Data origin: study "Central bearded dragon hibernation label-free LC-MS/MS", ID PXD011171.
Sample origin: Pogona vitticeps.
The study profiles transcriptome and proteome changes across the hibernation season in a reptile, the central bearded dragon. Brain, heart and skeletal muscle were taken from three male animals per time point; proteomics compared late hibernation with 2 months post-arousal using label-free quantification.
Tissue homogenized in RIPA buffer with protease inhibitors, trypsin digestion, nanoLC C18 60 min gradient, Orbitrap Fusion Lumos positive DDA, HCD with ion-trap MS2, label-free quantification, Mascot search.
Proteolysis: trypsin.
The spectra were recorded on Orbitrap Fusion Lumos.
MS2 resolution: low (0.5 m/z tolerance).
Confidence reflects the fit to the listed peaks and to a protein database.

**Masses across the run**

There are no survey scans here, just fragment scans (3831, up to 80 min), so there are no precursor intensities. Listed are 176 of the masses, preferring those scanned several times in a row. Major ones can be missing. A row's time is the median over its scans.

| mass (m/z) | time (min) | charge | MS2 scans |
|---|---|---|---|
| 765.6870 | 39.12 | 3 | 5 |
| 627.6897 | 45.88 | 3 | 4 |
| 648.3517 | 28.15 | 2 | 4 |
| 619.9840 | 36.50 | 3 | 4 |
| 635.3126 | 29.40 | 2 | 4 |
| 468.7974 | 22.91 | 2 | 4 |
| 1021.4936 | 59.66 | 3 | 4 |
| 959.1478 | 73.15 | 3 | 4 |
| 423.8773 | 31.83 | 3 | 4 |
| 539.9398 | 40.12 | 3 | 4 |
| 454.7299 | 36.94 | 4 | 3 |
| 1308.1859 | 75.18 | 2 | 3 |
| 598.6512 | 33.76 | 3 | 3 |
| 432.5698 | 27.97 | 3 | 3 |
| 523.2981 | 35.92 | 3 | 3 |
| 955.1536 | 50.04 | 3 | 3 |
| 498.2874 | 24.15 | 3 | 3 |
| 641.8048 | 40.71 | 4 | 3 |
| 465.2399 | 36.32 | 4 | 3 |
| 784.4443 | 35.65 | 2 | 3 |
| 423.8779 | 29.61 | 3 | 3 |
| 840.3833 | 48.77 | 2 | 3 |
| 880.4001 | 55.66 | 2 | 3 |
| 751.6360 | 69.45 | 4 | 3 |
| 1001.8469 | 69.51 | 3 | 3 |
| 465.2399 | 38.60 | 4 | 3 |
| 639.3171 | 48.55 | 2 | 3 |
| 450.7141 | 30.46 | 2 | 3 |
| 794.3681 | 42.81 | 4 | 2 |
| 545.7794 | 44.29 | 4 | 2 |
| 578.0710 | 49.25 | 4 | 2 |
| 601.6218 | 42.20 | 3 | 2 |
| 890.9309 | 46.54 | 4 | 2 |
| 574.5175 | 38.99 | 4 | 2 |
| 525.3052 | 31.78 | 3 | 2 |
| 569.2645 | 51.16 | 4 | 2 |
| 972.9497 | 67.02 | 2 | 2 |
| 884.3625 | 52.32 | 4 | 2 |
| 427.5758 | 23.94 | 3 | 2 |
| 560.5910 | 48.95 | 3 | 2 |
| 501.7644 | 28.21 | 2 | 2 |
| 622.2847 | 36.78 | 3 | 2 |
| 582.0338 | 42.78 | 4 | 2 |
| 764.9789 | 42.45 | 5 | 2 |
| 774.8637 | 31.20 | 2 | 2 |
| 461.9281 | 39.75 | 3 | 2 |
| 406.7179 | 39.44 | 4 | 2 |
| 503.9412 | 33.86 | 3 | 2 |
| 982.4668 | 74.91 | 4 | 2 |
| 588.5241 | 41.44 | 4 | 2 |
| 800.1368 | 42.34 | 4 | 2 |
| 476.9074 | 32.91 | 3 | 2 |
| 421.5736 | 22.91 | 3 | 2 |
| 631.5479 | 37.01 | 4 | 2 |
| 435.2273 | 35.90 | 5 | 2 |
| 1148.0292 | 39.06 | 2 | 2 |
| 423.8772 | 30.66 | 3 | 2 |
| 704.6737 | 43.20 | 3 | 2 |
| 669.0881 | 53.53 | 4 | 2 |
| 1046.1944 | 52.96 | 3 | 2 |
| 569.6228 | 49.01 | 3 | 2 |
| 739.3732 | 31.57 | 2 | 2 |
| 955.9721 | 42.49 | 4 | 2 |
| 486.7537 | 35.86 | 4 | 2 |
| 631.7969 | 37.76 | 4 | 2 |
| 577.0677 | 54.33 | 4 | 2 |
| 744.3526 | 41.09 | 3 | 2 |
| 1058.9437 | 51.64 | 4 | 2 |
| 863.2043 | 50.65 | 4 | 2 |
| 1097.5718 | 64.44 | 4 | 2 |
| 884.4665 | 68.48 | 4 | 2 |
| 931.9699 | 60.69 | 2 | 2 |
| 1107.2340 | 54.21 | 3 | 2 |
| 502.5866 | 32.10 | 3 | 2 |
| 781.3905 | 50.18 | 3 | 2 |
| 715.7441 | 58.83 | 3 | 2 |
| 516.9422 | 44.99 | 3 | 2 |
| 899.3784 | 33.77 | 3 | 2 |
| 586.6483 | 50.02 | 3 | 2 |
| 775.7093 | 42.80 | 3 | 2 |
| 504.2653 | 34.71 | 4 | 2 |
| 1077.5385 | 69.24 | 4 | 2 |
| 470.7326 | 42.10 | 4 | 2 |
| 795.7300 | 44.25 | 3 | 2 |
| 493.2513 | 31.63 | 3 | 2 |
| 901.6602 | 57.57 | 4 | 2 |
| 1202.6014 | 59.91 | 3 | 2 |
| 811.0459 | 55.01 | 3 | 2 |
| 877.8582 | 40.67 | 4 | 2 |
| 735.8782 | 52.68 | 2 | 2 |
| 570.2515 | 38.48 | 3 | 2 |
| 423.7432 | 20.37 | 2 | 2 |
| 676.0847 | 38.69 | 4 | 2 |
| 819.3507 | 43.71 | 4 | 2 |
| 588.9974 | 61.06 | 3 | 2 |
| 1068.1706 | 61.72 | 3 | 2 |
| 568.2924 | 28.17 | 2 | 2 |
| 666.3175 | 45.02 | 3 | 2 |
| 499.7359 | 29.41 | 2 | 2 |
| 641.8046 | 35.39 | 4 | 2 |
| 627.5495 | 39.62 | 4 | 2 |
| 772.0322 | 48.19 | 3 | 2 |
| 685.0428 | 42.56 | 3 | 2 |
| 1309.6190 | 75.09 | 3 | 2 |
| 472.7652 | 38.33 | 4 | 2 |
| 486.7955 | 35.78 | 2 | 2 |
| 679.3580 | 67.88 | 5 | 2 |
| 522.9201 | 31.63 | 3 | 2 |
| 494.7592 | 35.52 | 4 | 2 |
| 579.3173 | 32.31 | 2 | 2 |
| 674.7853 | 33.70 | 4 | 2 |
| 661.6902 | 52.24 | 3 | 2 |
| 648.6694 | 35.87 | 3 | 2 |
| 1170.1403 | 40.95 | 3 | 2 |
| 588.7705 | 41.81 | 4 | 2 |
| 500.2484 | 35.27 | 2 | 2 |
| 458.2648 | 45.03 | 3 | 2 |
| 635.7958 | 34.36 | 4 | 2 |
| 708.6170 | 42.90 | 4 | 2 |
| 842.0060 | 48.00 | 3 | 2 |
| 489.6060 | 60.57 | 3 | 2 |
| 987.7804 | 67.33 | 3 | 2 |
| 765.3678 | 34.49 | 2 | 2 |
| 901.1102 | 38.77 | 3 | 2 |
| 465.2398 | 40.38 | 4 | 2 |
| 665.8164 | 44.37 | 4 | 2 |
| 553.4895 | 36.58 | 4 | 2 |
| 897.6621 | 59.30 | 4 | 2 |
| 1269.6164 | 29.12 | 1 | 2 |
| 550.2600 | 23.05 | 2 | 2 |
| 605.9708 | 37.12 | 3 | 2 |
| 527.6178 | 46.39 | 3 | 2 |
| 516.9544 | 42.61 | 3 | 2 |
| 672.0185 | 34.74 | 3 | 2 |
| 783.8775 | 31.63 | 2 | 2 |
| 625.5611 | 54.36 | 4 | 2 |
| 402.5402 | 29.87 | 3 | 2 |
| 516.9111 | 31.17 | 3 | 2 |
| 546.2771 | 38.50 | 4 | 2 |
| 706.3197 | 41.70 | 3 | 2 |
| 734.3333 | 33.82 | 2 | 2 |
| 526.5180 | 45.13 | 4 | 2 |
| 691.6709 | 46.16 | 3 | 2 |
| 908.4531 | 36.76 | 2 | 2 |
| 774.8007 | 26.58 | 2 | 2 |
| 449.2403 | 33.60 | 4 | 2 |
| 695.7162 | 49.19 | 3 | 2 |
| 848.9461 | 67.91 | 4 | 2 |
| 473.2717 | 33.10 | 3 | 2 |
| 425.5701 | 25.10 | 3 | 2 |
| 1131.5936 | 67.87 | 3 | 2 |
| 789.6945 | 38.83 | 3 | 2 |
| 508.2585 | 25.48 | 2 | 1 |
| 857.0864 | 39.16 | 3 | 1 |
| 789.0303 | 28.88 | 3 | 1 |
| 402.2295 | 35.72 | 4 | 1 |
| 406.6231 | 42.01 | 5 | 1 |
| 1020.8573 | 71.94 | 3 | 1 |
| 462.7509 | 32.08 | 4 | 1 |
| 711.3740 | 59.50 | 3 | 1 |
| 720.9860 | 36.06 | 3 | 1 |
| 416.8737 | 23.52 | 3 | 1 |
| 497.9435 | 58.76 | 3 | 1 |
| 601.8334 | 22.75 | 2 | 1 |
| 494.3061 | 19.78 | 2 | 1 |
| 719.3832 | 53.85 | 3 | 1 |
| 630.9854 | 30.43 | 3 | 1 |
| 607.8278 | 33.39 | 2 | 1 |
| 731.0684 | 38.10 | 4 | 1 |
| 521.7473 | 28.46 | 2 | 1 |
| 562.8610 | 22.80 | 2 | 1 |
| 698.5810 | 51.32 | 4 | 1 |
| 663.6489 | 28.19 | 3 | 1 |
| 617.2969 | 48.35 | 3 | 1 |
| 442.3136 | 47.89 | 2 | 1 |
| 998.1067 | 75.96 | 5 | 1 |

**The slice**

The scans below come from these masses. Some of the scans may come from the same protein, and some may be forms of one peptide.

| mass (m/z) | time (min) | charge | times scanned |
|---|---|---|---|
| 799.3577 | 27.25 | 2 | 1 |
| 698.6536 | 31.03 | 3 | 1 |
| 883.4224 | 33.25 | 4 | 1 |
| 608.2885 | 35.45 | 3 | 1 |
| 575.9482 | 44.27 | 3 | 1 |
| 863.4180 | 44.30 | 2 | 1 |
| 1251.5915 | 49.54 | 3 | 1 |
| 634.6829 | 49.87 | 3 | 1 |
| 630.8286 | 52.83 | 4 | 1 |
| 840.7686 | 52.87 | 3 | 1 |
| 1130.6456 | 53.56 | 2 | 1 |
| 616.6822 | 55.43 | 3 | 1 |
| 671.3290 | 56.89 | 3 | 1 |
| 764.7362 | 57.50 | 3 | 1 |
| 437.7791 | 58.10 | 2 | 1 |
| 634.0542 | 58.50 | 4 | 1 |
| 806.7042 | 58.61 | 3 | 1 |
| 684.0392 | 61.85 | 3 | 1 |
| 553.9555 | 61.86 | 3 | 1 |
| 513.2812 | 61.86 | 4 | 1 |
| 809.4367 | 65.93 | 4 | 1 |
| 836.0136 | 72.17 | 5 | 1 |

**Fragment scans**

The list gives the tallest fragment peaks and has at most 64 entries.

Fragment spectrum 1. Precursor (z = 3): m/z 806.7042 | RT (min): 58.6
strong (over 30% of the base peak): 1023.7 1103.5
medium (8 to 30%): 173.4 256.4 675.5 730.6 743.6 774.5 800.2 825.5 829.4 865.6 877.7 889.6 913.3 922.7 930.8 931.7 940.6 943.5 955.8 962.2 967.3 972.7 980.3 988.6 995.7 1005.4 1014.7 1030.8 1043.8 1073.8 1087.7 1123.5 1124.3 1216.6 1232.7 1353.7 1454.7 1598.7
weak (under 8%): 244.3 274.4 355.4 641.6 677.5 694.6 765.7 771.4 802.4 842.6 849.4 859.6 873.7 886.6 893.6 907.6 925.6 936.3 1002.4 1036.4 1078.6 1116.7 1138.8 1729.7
Plausible peptides:
1. TATVGGAMMGSTHIYDMTTVMSR 99%
Source protein: Splicing factor 3B subunit 2 isoform X1 (SF3B2, A0ABM5F3N9)
Assigned peaks:
173.4 → b2
274.4 → b3
355.4 → b4-H2O
694.6 → y6
771.4 → y13++
800.2 → y14++
802.4 → b9-H2O
825.5 → y7
849.4 → a10
859.6 → b10-H2O
865.6 → y15++
913.3 → b18++
930.8 → y16++
940.6 → y8
1014.7 → y19-H2O++
1023.7 → y19++
1103.5 → y9
1123.5 → y21++
1216.6 → y10
1353.7 → y11
1454.7 → y12
1598.7 → y14
1729.7 → y15

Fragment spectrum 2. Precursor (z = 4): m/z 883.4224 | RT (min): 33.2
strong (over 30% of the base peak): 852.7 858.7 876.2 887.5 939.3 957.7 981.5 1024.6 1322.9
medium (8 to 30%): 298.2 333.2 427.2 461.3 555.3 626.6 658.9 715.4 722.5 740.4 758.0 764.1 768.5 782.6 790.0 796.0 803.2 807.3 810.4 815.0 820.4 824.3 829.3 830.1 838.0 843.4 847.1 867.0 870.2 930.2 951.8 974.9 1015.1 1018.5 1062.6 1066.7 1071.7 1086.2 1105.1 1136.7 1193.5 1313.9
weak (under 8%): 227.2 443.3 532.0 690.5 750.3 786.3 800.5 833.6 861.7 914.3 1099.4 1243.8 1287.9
Plausible peptides:
1. RPENPKPQDGKETKAAEPPAENTSAPEAEQGGAE 99%
Source protein: Y-box-binding protein 1 (YBX1, A0ABM5EL48)
Assigned peaks:
333.2 → y4
443.3 → y5-H2O
461.3 → y5
532.0 → b9++
626.6 → b17+++
658.9 → b18+++
722.5 → b6
758.0 → b21+++
796.0 → b22+++
858.7 → b24+++
887.5 → y9
930.2 → b17-H2O++
939.3 → b17++
957.7 → b27+++
981.5 → b28+++
1024.6 → b29+++
1062.6 → b9
1071.7 → b20++
1086.2 → b31+++
1105.1 → b32+++
1193.5 → b22++
1243.8 → b23++
1322.9 → b25++

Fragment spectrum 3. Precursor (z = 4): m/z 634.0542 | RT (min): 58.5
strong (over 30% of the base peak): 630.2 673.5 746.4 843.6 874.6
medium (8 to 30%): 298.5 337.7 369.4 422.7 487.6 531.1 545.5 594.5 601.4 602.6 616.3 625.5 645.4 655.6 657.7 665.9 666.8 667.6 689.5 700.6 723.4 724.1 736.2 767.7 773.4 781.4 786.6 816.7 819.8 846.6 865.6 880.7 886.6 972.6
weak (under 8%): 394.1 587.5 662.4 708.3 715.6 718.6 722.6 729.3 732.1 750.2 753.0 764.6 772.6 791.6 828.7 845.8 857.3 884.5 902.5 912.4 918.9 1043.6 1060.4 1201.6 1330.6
Plausible peptides:
1. C(cam)HAFEKEWLEC(cam)AEGIGELRAK 99%
Source protein: NADH dehydrogenase [ubiquinone] iron-sulfur protein 5 (NDUFS5, A0A6J0UDM3)
Assigned peaks:
394.1 → y7++
422.7 → y8++
487.6 → y4
601.4 → b9++
602.6 → y11++
616.3 → y5
645.4 → b5
655.6 → y6-H2O
665.9 → b10++
673.5 → y6
722.6 → y18+++
723.4 → y13++
772.6 → b12-H2O++
773.4 → b6
781.4 → b12++
786.6 → y7
816.7 → y14++
843.6 → y8
845.8 → b13++
865.6 → b14-H2O++
874.6 → b14++
884.5 → b7-H2O
902.5 → b7
972.6 → y9
1043.6 → y10
1201.6 → b9
1330.6 → b10

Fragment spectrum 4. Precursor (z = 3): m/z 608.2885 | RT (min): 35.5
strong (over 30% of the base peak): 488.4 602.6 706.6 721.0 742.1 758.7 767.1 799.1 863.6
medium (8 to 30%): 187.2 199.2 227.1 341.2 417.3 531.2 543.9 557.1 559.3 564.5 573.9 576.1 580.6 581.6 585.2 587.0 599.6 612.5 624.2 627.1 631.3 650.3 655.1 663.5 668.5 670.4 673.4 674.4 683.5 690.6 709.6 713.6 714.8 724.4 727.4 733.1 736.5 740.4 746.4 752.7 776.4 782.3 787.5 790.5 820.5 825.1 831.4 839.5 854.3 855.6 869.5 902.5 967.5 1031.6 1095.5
Plausible peptides:
1. PENASTKGAFM(ox)NAAAGNR 99%
Source protein: T-complex protein 1 subunit delta (CCT4, A0A6J0TJ35)
Assigned peaks:
199.2 → a2
227.1 → b2
341.2 → b3
417.3 → y4
488.4 → y5
559.3 → y6
576.1 → b11++ or y17+++
602.6 → parent-H2O+++
612.5 → y12++
668.5 → b13++
673.4 → y7
674.4 → y7 isotope
706.6 → y14++
742.1 → y15++
799.1 → y16++
820.5 → y8
825.1 → b17++
863.6 → y17++
967.5 → y9
1095.5 → y11

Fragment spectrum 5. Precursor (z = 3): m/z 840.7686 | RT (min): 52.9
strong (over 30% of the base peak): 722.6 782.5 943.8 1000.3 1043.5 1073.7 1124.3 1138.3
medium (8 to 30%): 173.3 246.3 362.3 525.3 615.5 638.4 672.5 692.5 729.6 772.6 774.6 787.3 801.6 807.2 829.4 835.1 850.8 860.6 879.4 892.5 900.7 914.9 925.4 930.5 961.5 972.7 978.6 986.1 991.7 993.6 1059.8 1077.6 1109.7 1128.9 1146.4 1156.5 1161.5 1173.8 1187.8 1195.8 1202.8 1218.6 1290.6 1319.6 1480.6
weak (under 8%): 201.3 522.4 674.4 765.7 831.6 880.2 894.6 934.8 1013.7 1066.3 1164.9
Plausible peptides:
1. IVSRTDELREEDVGTGAGLFEVK 99%
Source protein: T-complex protein 1 subunit gamma (CCT3, A0ABM5F486)
Assigned peaks:
246.3 → y2
522.4 → y4
672.5 → b6
674.4 → y6-H2O
692.5 → y6
722.6 → b12++
801.6 → b7
835.1 → parent-H2O+++
850.8 → b15++
860.6 → y16++
879.4 → b16++
914.9 → b17++
925.4 → y17++
943.8 → b18++
961.5 → y10-NH3
978.6 → y10
1000.3 → b19++
1073.7 → b20++
1077.6 → y11
1138.3 → b21++
1187.8 → b22++

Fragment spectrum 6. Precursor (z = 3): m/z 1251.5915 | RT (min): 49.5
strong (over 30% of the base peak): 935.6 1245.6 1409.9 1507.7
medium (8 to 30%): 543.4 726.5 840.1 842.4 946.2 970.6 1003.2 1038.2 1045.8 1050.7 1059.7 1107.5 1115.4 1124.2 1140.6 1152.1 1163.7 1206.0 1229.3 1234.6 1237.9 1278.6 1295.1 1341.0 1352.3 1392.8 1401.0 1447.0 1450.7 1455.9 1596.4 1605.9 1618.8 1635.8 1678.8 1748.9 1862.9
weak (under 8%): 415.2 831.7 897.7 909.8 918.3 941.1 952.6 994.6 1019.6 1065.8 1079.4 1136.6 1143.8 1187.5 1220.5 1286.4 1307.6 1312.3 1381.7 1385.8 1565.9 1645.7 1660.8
Plausible peptides:
1. HGGYKPSDQHKTDLNPDNLQGGDDLDPNYVLSSR 99%
Source protein: creatine kinase (CKB, A0A6J0V223)
Assigned peaks:
415.2 → b4
543.4 → b5 or y5-H2O
726.5 → b13++
840.1 → b15++
842.4 → b8
935.6 → y8
946.2 → b17++
952.6 → b9-H2O
970.6 → b9
1003.2 → b18++
1038.2 → y19++
1050.7 → y9
1059.7 → b19++
1107.5 → b10
1163.7 → y10
1206.0 → y33+++
1229.3 → b23-H2O++
1237.9 → b23++
1245.6 → parent-H2O+++
1278.6 → y11
1352.3 → b25++
1409.9 → b26++
1450.7 → y13
1507.7 → y14
1605.9 → y29++
1618.8 → y15-NH3
1635.8 → y15
1678.8 → b15
1748.9 → y16
1862.9 → y17

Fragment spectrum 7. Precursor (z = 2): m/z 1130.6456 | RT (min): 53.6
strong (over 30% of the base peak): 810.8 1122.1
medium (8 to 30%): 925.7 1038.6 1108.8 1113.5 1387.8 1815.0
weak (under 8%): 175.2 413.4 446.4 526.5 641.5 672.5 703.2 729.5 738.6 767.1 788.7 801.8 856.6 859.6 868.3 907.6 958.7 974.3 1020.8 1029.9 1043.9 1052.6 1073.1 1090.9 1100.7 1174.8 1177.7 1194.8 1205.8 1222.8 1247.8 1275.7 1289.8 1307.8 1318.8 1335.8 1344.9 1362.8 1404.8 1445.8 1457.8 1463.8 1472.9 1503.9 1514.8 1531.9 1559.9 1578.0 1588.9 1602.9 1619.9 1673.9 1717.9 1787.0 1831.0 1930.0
Plausible peptides:
1. GQKVLDSGAPIRIPVGPETLGR 99%
Source protein: ATP synthase subunit beta (ATP5F1B, A0A6J0SV67)
Assigned peaks:
175.2 → y1
413.4 → b4
446.4 → y4
526.5 → b5
641.5 → b6
672.5 → y6
703.2 → y13++
729.5 → y7
810.8 → y16++
856.6 → b9
868.3 → y17++
907.6 → y9-H2O
925.7 → y9
974.3 → y19++
1038.6 → y10
1122.1 → parent-H2O++
1177.7 → y11-NH3
1205.8 → b12-NH3
1222.8 → b12
1289.8 → y12-H2O
1318.8 → b13-NH3
1335.8 → b13
1387.8 → y13-NH3
1457.8 → y14-H2O
1503.9 → a15
1531.9 → b15
1588.9 → b16
1602.9 → y16-NH3
1619.9 → y16
1717.9 → y17-NH3
1787.0 → a18
1815.0 → b18
1831.0 → y18-NH3
1930.0 → y19-NH3

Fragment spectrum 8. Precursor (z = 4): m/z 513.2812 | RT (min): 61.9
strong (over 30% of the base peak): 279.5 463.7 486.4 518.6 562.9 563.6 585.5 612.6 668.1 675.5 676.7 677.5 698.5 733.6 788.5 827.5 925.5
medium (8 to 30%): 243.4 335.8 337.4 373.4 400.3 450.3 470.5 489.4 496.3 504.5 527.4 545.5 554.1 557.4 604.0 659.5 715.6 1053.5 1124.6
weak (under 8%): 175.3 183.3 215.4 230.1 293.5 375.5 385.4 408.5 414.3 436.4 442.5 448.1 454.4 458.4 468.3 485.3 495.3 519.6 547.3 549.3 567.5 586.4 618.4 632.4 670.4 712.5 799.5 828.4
Plausible peptides:
1. DTRLVLEVAQHLGENTVR 99%
Source protein: ATP synthase subunit beta (ATP5F1B, A0A6J0SV67)
Assigned peaks:
175.3 → y1
293.5 → b5++
373.4 → b3
375.5 → y3
414.3 → b7++
463.7 → y8++ or b8++
468.3 → b4-H2O
486.4 → b4
489.4 → y4
527.4 → y9++
557.4 → a5
562.9 → y10++
563.6 → b10++
567.5 → b5-H2O
585.5 → b5
586.4 → b5 isotope
612.6 → y11++
618.4 → y5
675.5 → y6
698.5 → b6
733.6 → y13++
788.5 → y7
827.5 → b7
828.4 → b7 isotope
925.5 → y8
1053.5 → y9
1124.6 → y10

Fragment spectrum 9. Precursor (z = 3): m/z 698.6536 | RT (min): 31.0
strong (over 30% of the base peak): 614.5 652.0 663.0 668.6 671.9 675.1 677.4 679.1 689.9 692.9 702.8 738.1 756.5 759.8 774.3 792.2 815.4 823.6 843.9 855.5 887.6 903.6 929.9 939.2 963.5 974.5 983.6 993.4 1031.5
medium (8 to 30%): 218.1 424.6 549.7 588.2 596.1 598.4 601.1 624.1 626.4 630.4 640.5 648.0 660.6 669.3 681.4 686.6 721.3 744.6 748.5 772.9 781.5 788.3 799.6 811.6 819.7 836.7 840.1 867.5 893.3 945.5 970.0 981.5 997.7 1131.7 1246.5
Plausible peptides:
1. KGTGEVSDEEVDGKTDGGDAK 99%
Source protein: Myosin-9 (MYH9, A0A6J0T7K1)
Assigned peaks:
218.1 → y2
424.6 → y9++
596.1 → y12++
624.1 → b12++
626.4 → b19+++
660.6 → y13++
663.0 → y7
692.9 → parent-H2O+++
774.3 → b8
811.6 → y16++
939.2 → b19++
963.5 → y10
974.5 → b20++
983.6 → y20++
1131.7 → b11
1246.5 → b12

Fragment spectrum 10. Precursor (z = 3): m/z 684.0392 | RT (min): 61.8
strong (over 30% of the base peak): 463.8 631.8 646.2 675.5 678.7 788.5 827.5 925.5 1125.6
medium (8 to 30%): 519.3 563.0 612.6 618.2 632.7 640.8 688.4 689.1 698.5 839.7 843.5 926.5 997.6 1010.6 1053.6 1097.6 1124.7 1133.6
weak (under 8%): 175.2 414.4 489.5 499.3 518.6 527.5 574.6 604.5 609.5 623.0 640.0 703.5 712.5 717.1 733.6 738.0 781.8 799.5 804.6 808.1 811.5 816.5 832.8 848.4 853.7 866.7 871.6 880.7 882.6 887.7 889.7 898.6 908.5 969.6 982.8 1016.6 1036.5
Same neutral mass as scan 8, in a different charge state and at about the same time. The peaks in common include scan 8's y7, y8, y9, y9++, y10, y10++, y11++ and y13++.
Plausible peptides:
1. DTRLVLEVAQHLGENTVR 99%
Source protein: ATP synthase subunit beta (ATP5F1B, A0A6J0SV67)
Assigned peaks:
175.2 → y1
414.4 → b7++
499.3 → b9++
527.5 → y9++
563.0 → y10++
612.6 → y11++
618.2 → y5
631.8 → b11++
646.2 → y17+++
675.5 → y6
688.4 → b12++
698.5 → b6
717.1 → b13++
733.6 → y13++
788.5 → y7
799.5 → a7
827.5 → b7
839.7 → y15++
925.5 → y8
997.6 → b9
1036.5 → y9-NH3
1053.6 → y9
1097.6 → a10
1124.7 → y10
1125.6 → b10

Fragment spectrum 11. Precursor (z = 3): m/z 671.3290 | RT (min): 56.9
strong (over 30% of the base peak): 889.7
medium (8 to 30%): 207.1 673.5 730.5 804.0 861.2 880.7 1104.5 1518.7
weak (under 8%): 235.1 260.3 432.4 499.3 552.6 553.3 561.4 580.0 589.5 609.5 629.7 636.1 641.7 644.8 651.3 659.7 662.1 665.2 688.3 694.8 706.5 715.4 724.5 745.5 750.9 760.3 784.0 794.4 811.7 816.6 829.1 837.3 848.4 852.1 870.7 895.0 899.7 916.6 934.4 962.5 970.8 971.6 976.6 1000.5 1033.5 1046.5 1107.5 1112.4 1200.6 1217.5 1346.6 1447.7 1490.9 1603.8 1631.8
Plausible peptides:
1. AYGNFDADRDAAALETAIK 99%
Source protein: Annexin (ANXA2, A0ABM5EYN8)
Assigned peaks:
207.1 → a2
235.1 → b2
260.3 → y2
432.4 → y4
553.3 → b5
561.4 → y5
580.0 → y11++
651.3 → b6-NH3
730.5 → y14++
745.5 → y7
804.0 → y15++
816.6 → y8
837.3 → b8-NH3
861.2 → y16++
880.7 → y17-H2O++
889.7 → y17++
1107.5 → b10-H2O

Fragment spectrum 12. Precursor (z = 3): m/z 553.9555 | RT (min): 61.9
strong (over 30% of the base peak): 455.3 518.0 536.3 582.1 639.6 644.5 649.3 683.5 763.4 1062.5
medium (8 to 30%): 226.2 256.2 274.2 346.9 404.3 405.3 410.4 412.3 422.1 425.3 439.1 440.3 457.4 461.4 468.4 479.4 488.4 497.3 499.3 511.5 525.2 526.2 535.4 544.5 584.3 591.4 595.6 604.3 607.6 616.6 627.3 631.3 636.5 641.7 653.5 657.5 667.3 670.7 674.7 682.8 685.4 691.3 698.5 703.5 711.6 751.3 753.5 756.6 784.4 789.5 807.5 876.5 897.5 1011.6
Plausible peptides:
1. GTDVPKWINIMTER 99%
Source protein: Annexin (ANXA2, A0ABM5EYN8)
Assigned peaks:
256.2 → b3-H2O
274.2 → b3
405.3 → y3
439.1 → y7++
497.3 → b9-H2O++
536.3 → y4
644.5 → y10++
649.3 → y5
763.4 → y6
784.4 → b7
876.5 → y7
897.5 → b8
1011.6 → b9
1062.5 → y8

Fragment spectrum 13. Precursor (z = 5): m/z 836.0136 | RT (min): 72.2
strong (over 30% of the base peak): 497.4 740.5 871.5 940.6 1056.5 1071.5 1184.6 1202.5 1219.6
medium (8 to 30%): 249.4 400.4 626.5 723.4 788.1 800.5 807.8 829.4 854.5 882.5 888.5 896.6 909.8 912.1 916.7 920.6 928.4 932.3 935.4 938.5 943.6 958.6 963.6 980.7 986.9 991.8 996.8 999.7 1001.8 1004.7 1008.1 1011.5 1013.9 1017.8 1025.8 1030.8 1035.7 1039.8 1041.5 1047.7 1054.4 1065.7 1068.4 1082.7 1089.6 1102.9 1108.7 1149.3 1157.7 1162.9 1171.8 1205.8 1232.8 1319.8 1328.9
Plausible peptides:
1. EGNDLYHEMIESGVINLKDTTSKVALVYGQMNEPPGAR 90%
Source protein: ATP synthase subunit beta (ATP5F1B, A0A6J0SV67)
Assigned peaks:
249.4 → y5++
400.4 → y4
497.4 → y5
626.5 → y6
723.4 → y7-NH3
740.5 → y7
788.1 → b14++
829.4 → b7
854.5 → y8-NH3
871.5 → y8
940.6 → b8-H2O
958.6 → b8
999.7 → y9
1056.5 → y10
1071.5 → b9-H2O
1089.6 → b9
1102.9 → b30+++
1171.8 → b21-H2O++
1184.6 → b32+++ or b10-H2O
1202.5 → b10
1219.6 → y11
1328.9 → b24-H2O++ or b37-H2O+++

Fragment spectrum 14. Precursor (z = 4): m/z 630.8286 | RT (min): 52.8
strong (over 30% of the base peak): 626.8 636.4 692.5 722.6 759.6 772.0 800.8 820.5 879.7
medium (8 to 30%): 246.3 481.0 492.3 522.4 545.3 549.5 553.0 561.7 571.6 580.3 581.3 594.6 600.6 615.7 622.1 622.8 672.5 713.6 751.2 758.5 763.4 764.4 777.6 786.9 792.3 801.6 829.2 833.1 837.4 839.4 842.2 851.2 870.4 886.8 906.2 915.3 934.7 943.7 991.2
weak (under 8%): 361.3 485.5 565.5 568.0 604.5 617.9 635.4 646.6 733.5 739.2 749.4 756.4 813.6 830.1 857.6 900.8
Same neutral mass as scan 5, in a different charge state and at about the same time. The peaks in common include that scan's b12++, b15++, b16++, b17++, b18++, y2, y4 and y6.
Plausible peptides:
1. IVSRTDELREEDVGTGAGLFEVK 99%
Source protein: T-complex protein 1 subunit gamma (CCT3, A0ABM5F486)
Assigned peaks:
246.3 → y2
522.4 → y4
600.6 → b10++
635.4 → y5
672.5 → b6
692.5 → y6
713.6 → b12-H2O++
722.6 → b12++
763.4 → y7
764.4 → y7 isotope
772.0 → b13++
800.8 → b14++
820.5 → y8
842.2 → b15-H2O++
851.2 → b15++
879.7 → b16++
906.2 → b17-H2O++
915.3 → b17++
934.7 → b18-H2O++
943.7 → b18++
991.2 → b19-H2O++

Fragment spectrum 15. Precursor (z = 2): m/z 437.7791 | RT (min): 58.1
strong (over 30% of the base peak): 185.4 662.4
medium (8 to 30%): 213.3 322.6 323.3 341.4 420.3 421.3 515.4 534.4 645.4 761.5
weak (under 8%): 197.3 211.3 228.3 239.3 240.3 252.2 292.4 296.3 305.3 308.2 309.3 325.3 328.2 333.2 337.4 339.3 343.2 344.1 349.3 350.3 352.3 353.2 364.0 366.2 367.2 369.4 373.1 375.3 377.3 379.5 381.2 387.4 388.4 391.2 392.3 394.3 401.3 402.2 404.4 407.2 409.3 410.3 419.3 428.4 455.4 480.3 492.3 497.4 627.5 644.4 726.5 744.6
Plausible peptides:
1. LVQVLFR 50%
Source protein: Lysophosphatidic acid phosphatase type 6 (ACP6, A0ABM5FXG4), if the peptide is right
Assigned peaks:
185.4 → a2
213.3 → b2
305.3 → y2-NH3
341.4 → b3
534.4 → y4
645.4 → y5-NH3
662.4 → y5
761.5 → y6

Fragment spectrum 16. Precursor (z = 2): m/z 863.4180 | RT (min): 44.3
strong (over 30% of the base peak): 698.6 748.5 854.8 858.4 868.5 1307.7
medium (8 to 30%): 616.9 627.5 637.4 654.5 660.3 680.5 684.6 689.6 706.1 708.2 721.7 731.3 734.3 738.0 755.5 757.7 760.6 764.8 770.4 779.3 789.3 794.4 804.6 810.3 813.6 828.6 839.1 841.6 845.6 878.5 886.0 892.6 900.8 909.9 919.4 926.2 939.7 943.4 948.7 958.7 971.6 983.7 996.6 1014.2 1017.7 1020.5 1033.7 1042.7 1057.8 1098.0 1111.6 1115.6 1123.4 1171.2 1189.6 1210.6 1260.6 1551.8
Plausible peptides:
1. NSEQRQDIAFAYQR 99%
Source protein: Annexin (ANXA2, A0ABM5EYN8)
Assigned peaks:
698.6 → y11++
755.5 → y6
854.8 → parent-H2O++
858.4 → b7
868.5 → y7
983.7 → y8
1042.7 → b9
1111.6 → y9
1189.6 → b10
1260.6 → b11
1551.8 → b13

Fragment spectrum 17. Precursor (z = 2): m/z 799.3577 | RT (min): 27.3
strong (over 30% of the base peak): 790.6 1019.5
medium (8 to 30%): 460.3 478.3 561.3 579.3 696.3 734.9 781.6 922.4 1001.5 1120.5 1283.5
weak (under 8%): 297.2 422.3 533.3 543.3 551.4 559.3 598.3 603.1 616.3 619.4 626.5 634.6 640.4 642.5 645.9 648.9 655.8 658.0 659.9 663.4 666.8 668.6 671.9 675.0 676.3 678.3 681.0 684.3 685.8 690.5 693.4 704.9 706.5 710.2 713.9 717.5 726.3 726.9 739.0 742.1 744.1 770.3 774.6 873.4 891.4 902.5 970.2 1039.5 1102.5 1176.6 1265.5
Plausible peptides:
1. EGKYTPPEHHC(cam)DK 99%
Source protein: NADH dehydrogenase [ubiquinone] iron-sulfur protein 5 (NDUFS5, A0A6J0UDM3)
Assigned peaks:
297.2 → b3-H2O
422.3 → y3
460.3 → b4-H2O
478.3 → b4
551.4 → a5
559.3 → y4
561.3 → b5-H2O
579.3 → b5
676.3 → b6
678.3 → y5-H2O
696.3 → y5
706.5 → y11++
734.9 → y12++
790.6 → parent-H2O++
902.5 → b8
922.4 → y7
1001.5 → y8-H2O
1019.5 → y8
1039.5 → b9
1102.5 → y9-H2O
1120.5 → y9
1176.6 → b10
1265.5 → y10-H2O
1283.5 → y10

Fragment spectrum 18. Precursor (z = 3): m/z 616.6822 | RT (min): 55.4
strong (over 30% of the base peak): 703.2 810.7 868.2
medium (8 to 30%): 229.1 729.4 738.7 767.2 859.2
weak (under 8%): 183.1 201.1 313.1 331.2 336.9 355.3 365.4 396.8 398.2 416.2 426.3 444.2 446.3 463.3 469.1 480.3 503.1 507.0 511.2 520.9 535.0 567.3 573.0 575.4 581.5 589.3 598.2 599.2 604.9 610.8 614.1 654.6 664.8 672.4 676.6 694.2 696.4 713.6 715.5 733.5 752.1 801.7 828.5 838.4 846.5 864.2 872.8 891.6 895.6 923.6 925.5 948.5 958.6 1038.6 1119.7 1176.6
Relative to scan 7, the neutral mass is about 412.25 Da lighter. The peaks in common include that scan's y4, y6, y7, y9, y10, y13++, y16++ and y17++. Moved by the same mass: that scan's b6 to 229.1 (b2 here), b9 to 444.2 (b5 here), b13 to 923.6 (b9 here), b15 to 1119.7 (b11 here), b16 to 1176.6 (b12 here).
Plausible peptides:
1. LDSGAPIRIPVGPETLGR 99%
Source protein: ATP synthase subunit beta (ATP5F1B, A0A6J0SV67)
Assigned peaks:
201.1 → a2
229.1 → b2
336.9 → y6++
365.4 → y7++
444.2 → b5
446.3 → y4
575.4 → y5
672.4 → y6
703.2 → y13++
729.4 → y7
738.7 → y14++
767.2 → y15++
810.7 → y16++
828.5 → y8
859.2 → y17-H2O++
868.2 → y17++
923.6 → b9
925.5 → y9
1038.6 → y10
1119.7 → b11
1176.6 → b12

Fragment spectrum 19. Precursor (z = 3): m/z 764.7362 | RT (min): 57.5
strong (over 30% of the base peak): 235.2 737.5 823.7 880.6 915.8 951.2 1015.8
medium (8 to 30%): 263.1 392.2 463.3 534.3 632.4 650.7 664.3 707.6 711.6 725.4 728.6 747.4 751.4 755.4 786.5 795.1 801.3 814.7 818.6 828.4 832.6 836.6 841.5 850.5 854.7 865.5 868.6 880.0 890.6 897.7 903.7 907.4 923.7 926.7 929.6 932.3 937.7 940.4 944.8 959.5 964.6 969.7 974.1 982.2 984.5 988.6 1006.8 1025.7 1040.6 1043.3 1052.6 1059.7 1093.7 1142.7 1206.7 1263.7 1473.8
Plausible peptides:
1. DFEAALGDPIGLEKERQIYK 99%
Source protein: Sorbin and SH3 domain-containing protein 1 isoform X1 (SORBS1, A0ABM5FZZ8)
Assigned peaks:
235.2 → a2
263.1 → b2
392.2 → b3
463.3 → b4
534.3 → b5
632.4 → y10++
707.6 → y5
728.6 → y12-H2O++ or b14++
737.5 → y12++
795.1 → y13++
801.3 → b8-H2O
814.7 → y14-H2O++
823.7 → y14++
836.6 → y6
880.0 → y15++
915.8 → y16++
926.7 → b17-H2O++
951.2 → y17++
964.6 → y7
1006.8 → y18-H2O++
1015.8 → y18++
1093.7 → y8
1206.7 → y9
1263.7 → y10
1473.8 → y12

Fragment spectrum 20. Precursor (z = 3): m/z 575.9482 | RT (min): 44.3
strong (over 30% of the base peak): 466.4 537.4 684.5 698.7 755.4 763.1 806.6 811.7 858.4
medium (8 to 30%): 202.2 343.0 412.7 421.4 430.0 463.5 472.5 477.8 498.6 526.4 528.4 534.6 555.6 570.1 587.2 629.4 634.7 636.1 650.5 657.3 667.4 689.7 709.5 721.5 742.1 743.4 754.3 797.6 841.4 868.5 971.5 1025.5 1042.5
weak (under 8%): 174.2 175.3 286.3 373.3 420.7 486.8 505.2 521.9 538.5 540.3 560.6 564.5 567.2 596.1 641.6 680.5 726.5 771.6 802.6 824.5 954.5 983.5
The same neutral mass as scan 16, at another charge and at about the same time. Shared peaks include scan 16's b7, b9, y6, y7, y8 and y11++.
Plausible peptides:
1. NSEQRQDIAFAYQR 99%
Source protein: Annexin (ANXA2, A0ABM5EYN8)
Assigned peaks:
174.2 → a2
202.2 → b2
286.3 → y2-NH3
343.0 → y5++
420.7 → b7-H2O++
430.0 → b7++
466.4 → y3
521.9 → b9++
537.4 → y4
538.5 → y4 isotope
570.1 → parent-H2O+++
634.7 → y10++
667.4 → y5-NH3
684.5 → y5
698.7 → y11++
726.5 → b6-NH3
743.4 → b6
755.4 → y6
763.1 → y12++
806.6 → y13++
841.4 → b7-NH3
858.4 → b7
868.5 → y7
954.5 → b8-NH3
971.5 → b8
983.5 → y8
1042.5 → b9

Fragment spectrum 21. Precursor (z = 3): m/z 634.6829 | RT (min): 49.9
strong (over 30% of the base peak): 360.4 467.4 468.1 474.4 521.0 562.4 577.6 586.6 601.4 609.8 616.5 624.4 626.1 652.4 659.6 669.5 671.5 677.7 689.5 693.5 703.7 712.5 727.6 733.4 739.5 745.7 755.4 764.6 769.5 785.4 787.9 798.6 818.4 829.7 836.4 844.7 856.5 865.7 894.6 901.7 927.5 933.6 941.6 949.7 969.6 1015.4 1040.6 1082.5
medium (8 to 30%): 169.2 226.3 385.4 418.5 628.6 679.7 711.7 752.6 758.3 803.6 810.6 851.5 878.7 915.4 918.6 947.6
Plausible peptides:
1. LTLEGDRAIPPSAYATVK 99%
Source protein: Annexin (ANXA2, A0ABM5EYN8)
Assigned peaks:
418.5 → y4 or y8++
467.4 → y9++
626.1 → b12++
652.4 → y6
739.5 → y7
785.4 → b7
787.9 → y15++
836.4 → y8
844.7 → y16++
856.5 → b8
878.7 → b17++
915.4 → y9-H2O
933.6 → y9
969.6 → b9

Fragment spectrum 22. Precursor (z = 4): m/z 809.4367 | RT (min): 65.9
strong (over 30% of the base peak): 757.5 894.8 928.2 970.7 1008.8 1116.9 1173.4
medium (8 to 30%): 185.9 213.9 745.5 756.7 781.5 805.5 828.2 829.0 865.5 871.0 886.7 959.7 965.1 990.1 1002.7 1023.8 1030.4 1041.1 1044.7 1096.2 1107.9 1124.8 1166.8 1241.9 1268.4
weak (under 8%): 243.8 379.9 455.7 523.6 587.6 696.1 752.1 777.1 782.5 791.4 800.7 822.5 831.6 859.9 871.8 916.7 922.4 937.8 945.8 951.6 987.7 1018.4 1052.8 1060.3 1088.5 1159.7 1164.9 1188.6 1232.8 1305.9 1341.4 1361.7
Plausible peptides:
1. LVLEVAQHLGENTVRTIAMDGTEGLVRGQK 99%
Source protein: ATP synthase subunit beta (ATP5F1B, A0A6J0SV67)
Assigned peaks:
587.6 → y5
757.5 → y7
828.2 → y23+++
871.0 → y24+++
886.7 → y8
894.8 → y25+++
937.8 → b17++
970.7 → y27+++ or y9-NH3
987.7 → y9
1023.8 → y19++
1030.4 → b29+++ or b19-NH3++
1044.7 → y10
1088.5 → y20++
1096.2 → b20++
1107.9 → y21-H2O++
1116.9 → y21++
1124.8 → b21++
1159.7 → y11
1173.4 → y22++
1232.8 → y23-H2O++
1241.9 → y23++
1268.4 → b24++
1305.9 → y24++
1341.4 → y25++
1361.7 → y13

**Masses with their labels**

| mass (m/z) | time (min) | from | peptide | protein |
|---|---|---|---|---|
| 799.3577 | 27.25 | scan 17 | EGKYTPPEHHC(cam)DK | NDUFS5 |
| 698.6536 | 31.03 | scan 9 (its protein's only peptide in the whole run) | KGTGEVSDEEVDGKTDGGDAK | MYH9 (rests on one peptide) |
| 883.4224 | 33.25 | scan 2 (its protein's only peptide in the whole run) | RPENPKPQDGKETKAAEPPAENTSAPEAEQGGAE | YBX1 (rests on one peptide) |
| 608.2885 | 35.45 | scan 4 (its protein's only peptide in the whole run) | PENASTKGAFM(ox)NAAAGNR | CCT4 (rests on one peptide) |
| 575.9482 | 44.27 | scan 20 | NSEQRQDIAFAYQR | ANXA2 |
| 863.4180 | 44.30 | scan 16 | NSEQRQDIAFAYQR | ANXA2 |
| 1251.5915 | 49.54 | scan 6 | HGGYKPSDQHKTDLNPDNLQGGDDLDPNYVLSSR | CKB |
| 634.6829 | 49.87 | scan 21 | LTLEGDRAIPPSAYATVK | ANXA2 |
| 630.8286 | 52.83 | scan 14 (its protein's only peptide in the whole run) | IVSRTDELREEDVGTGAGLFEVK | CCT3 (rests on one peptide) |
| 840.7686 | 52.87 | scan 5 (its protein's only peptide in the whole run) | IVSRTDELREEDVGTGAGLFEVK | CCT3 (rests on one peptide) |
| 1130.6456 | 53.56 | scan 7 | GQKVLDSGAPIRIPVGPETLGR | ATP5F1B |
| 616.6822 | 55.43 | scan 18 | LDSGAPIRIPVGPETLGR | ATP5F1B |
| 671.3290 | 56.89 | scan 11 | AYGNFDADRDAAALETAIK | ANXA2 |
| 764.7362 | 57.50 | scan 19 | DFEAALGDPIGLEKERQIYK | SORBS1 |
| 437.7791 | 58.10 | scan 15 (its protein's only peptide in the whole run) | LVQVLFR (only a guess) | ACP6, if the peptide is right (rests on one peptide) |
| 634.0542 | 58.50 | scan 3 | C(cam)HAFEKEWLEC(cam)AEGIGELRAK | NDUFS5 |
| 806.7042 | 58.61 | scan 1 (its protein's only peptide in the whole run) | TATVGGAMMGSTHIYDMTTVMSR | SF3B2 (rests on one peptide) |
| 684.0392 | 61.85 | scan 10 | DTRLVLEVAQHLGENTVR | ATP5F1B |
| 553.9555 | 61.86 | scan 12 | GTDVPKWINIMTER | ANXA2 |
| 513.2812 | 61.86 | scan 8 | DTRLVLEVAQHLGENTVR | ATP5F1B |
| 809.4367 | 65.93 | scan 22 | LVLEVAQHLGENTVRTIAMDGTEGLVRGQK | ATP5F1B |
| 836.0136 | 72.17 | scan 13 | EGNDLYHEMIESGVINLKDTTSKVALVYGQMNEPPGAR | ATP5F1B |

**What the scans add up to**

- Scans 3 and 17: 2 peptides of NADH dehydrogenase [ubiquinone] iron-sulfur protein 5 (NDUFS5, A0A6J0UDM3). These scans cover residues 33-53 and 89-101 of its 101 residues.
- Scans 7, 8, 10, 13, 18 and 22: 5 peptides of ATP synthase subunit beta (ATP5F1B, A0A6J0SV67). These scans cover residues 95-146 and 245-282 of its 531 residues.
- Scans 11, 12, 16, 20 and 21: 4 peptides of Annexin (ANXA2, A0ABM5EYN8). These scans cover residues 11-47, 64-77 and 207-220 of its 339 residues.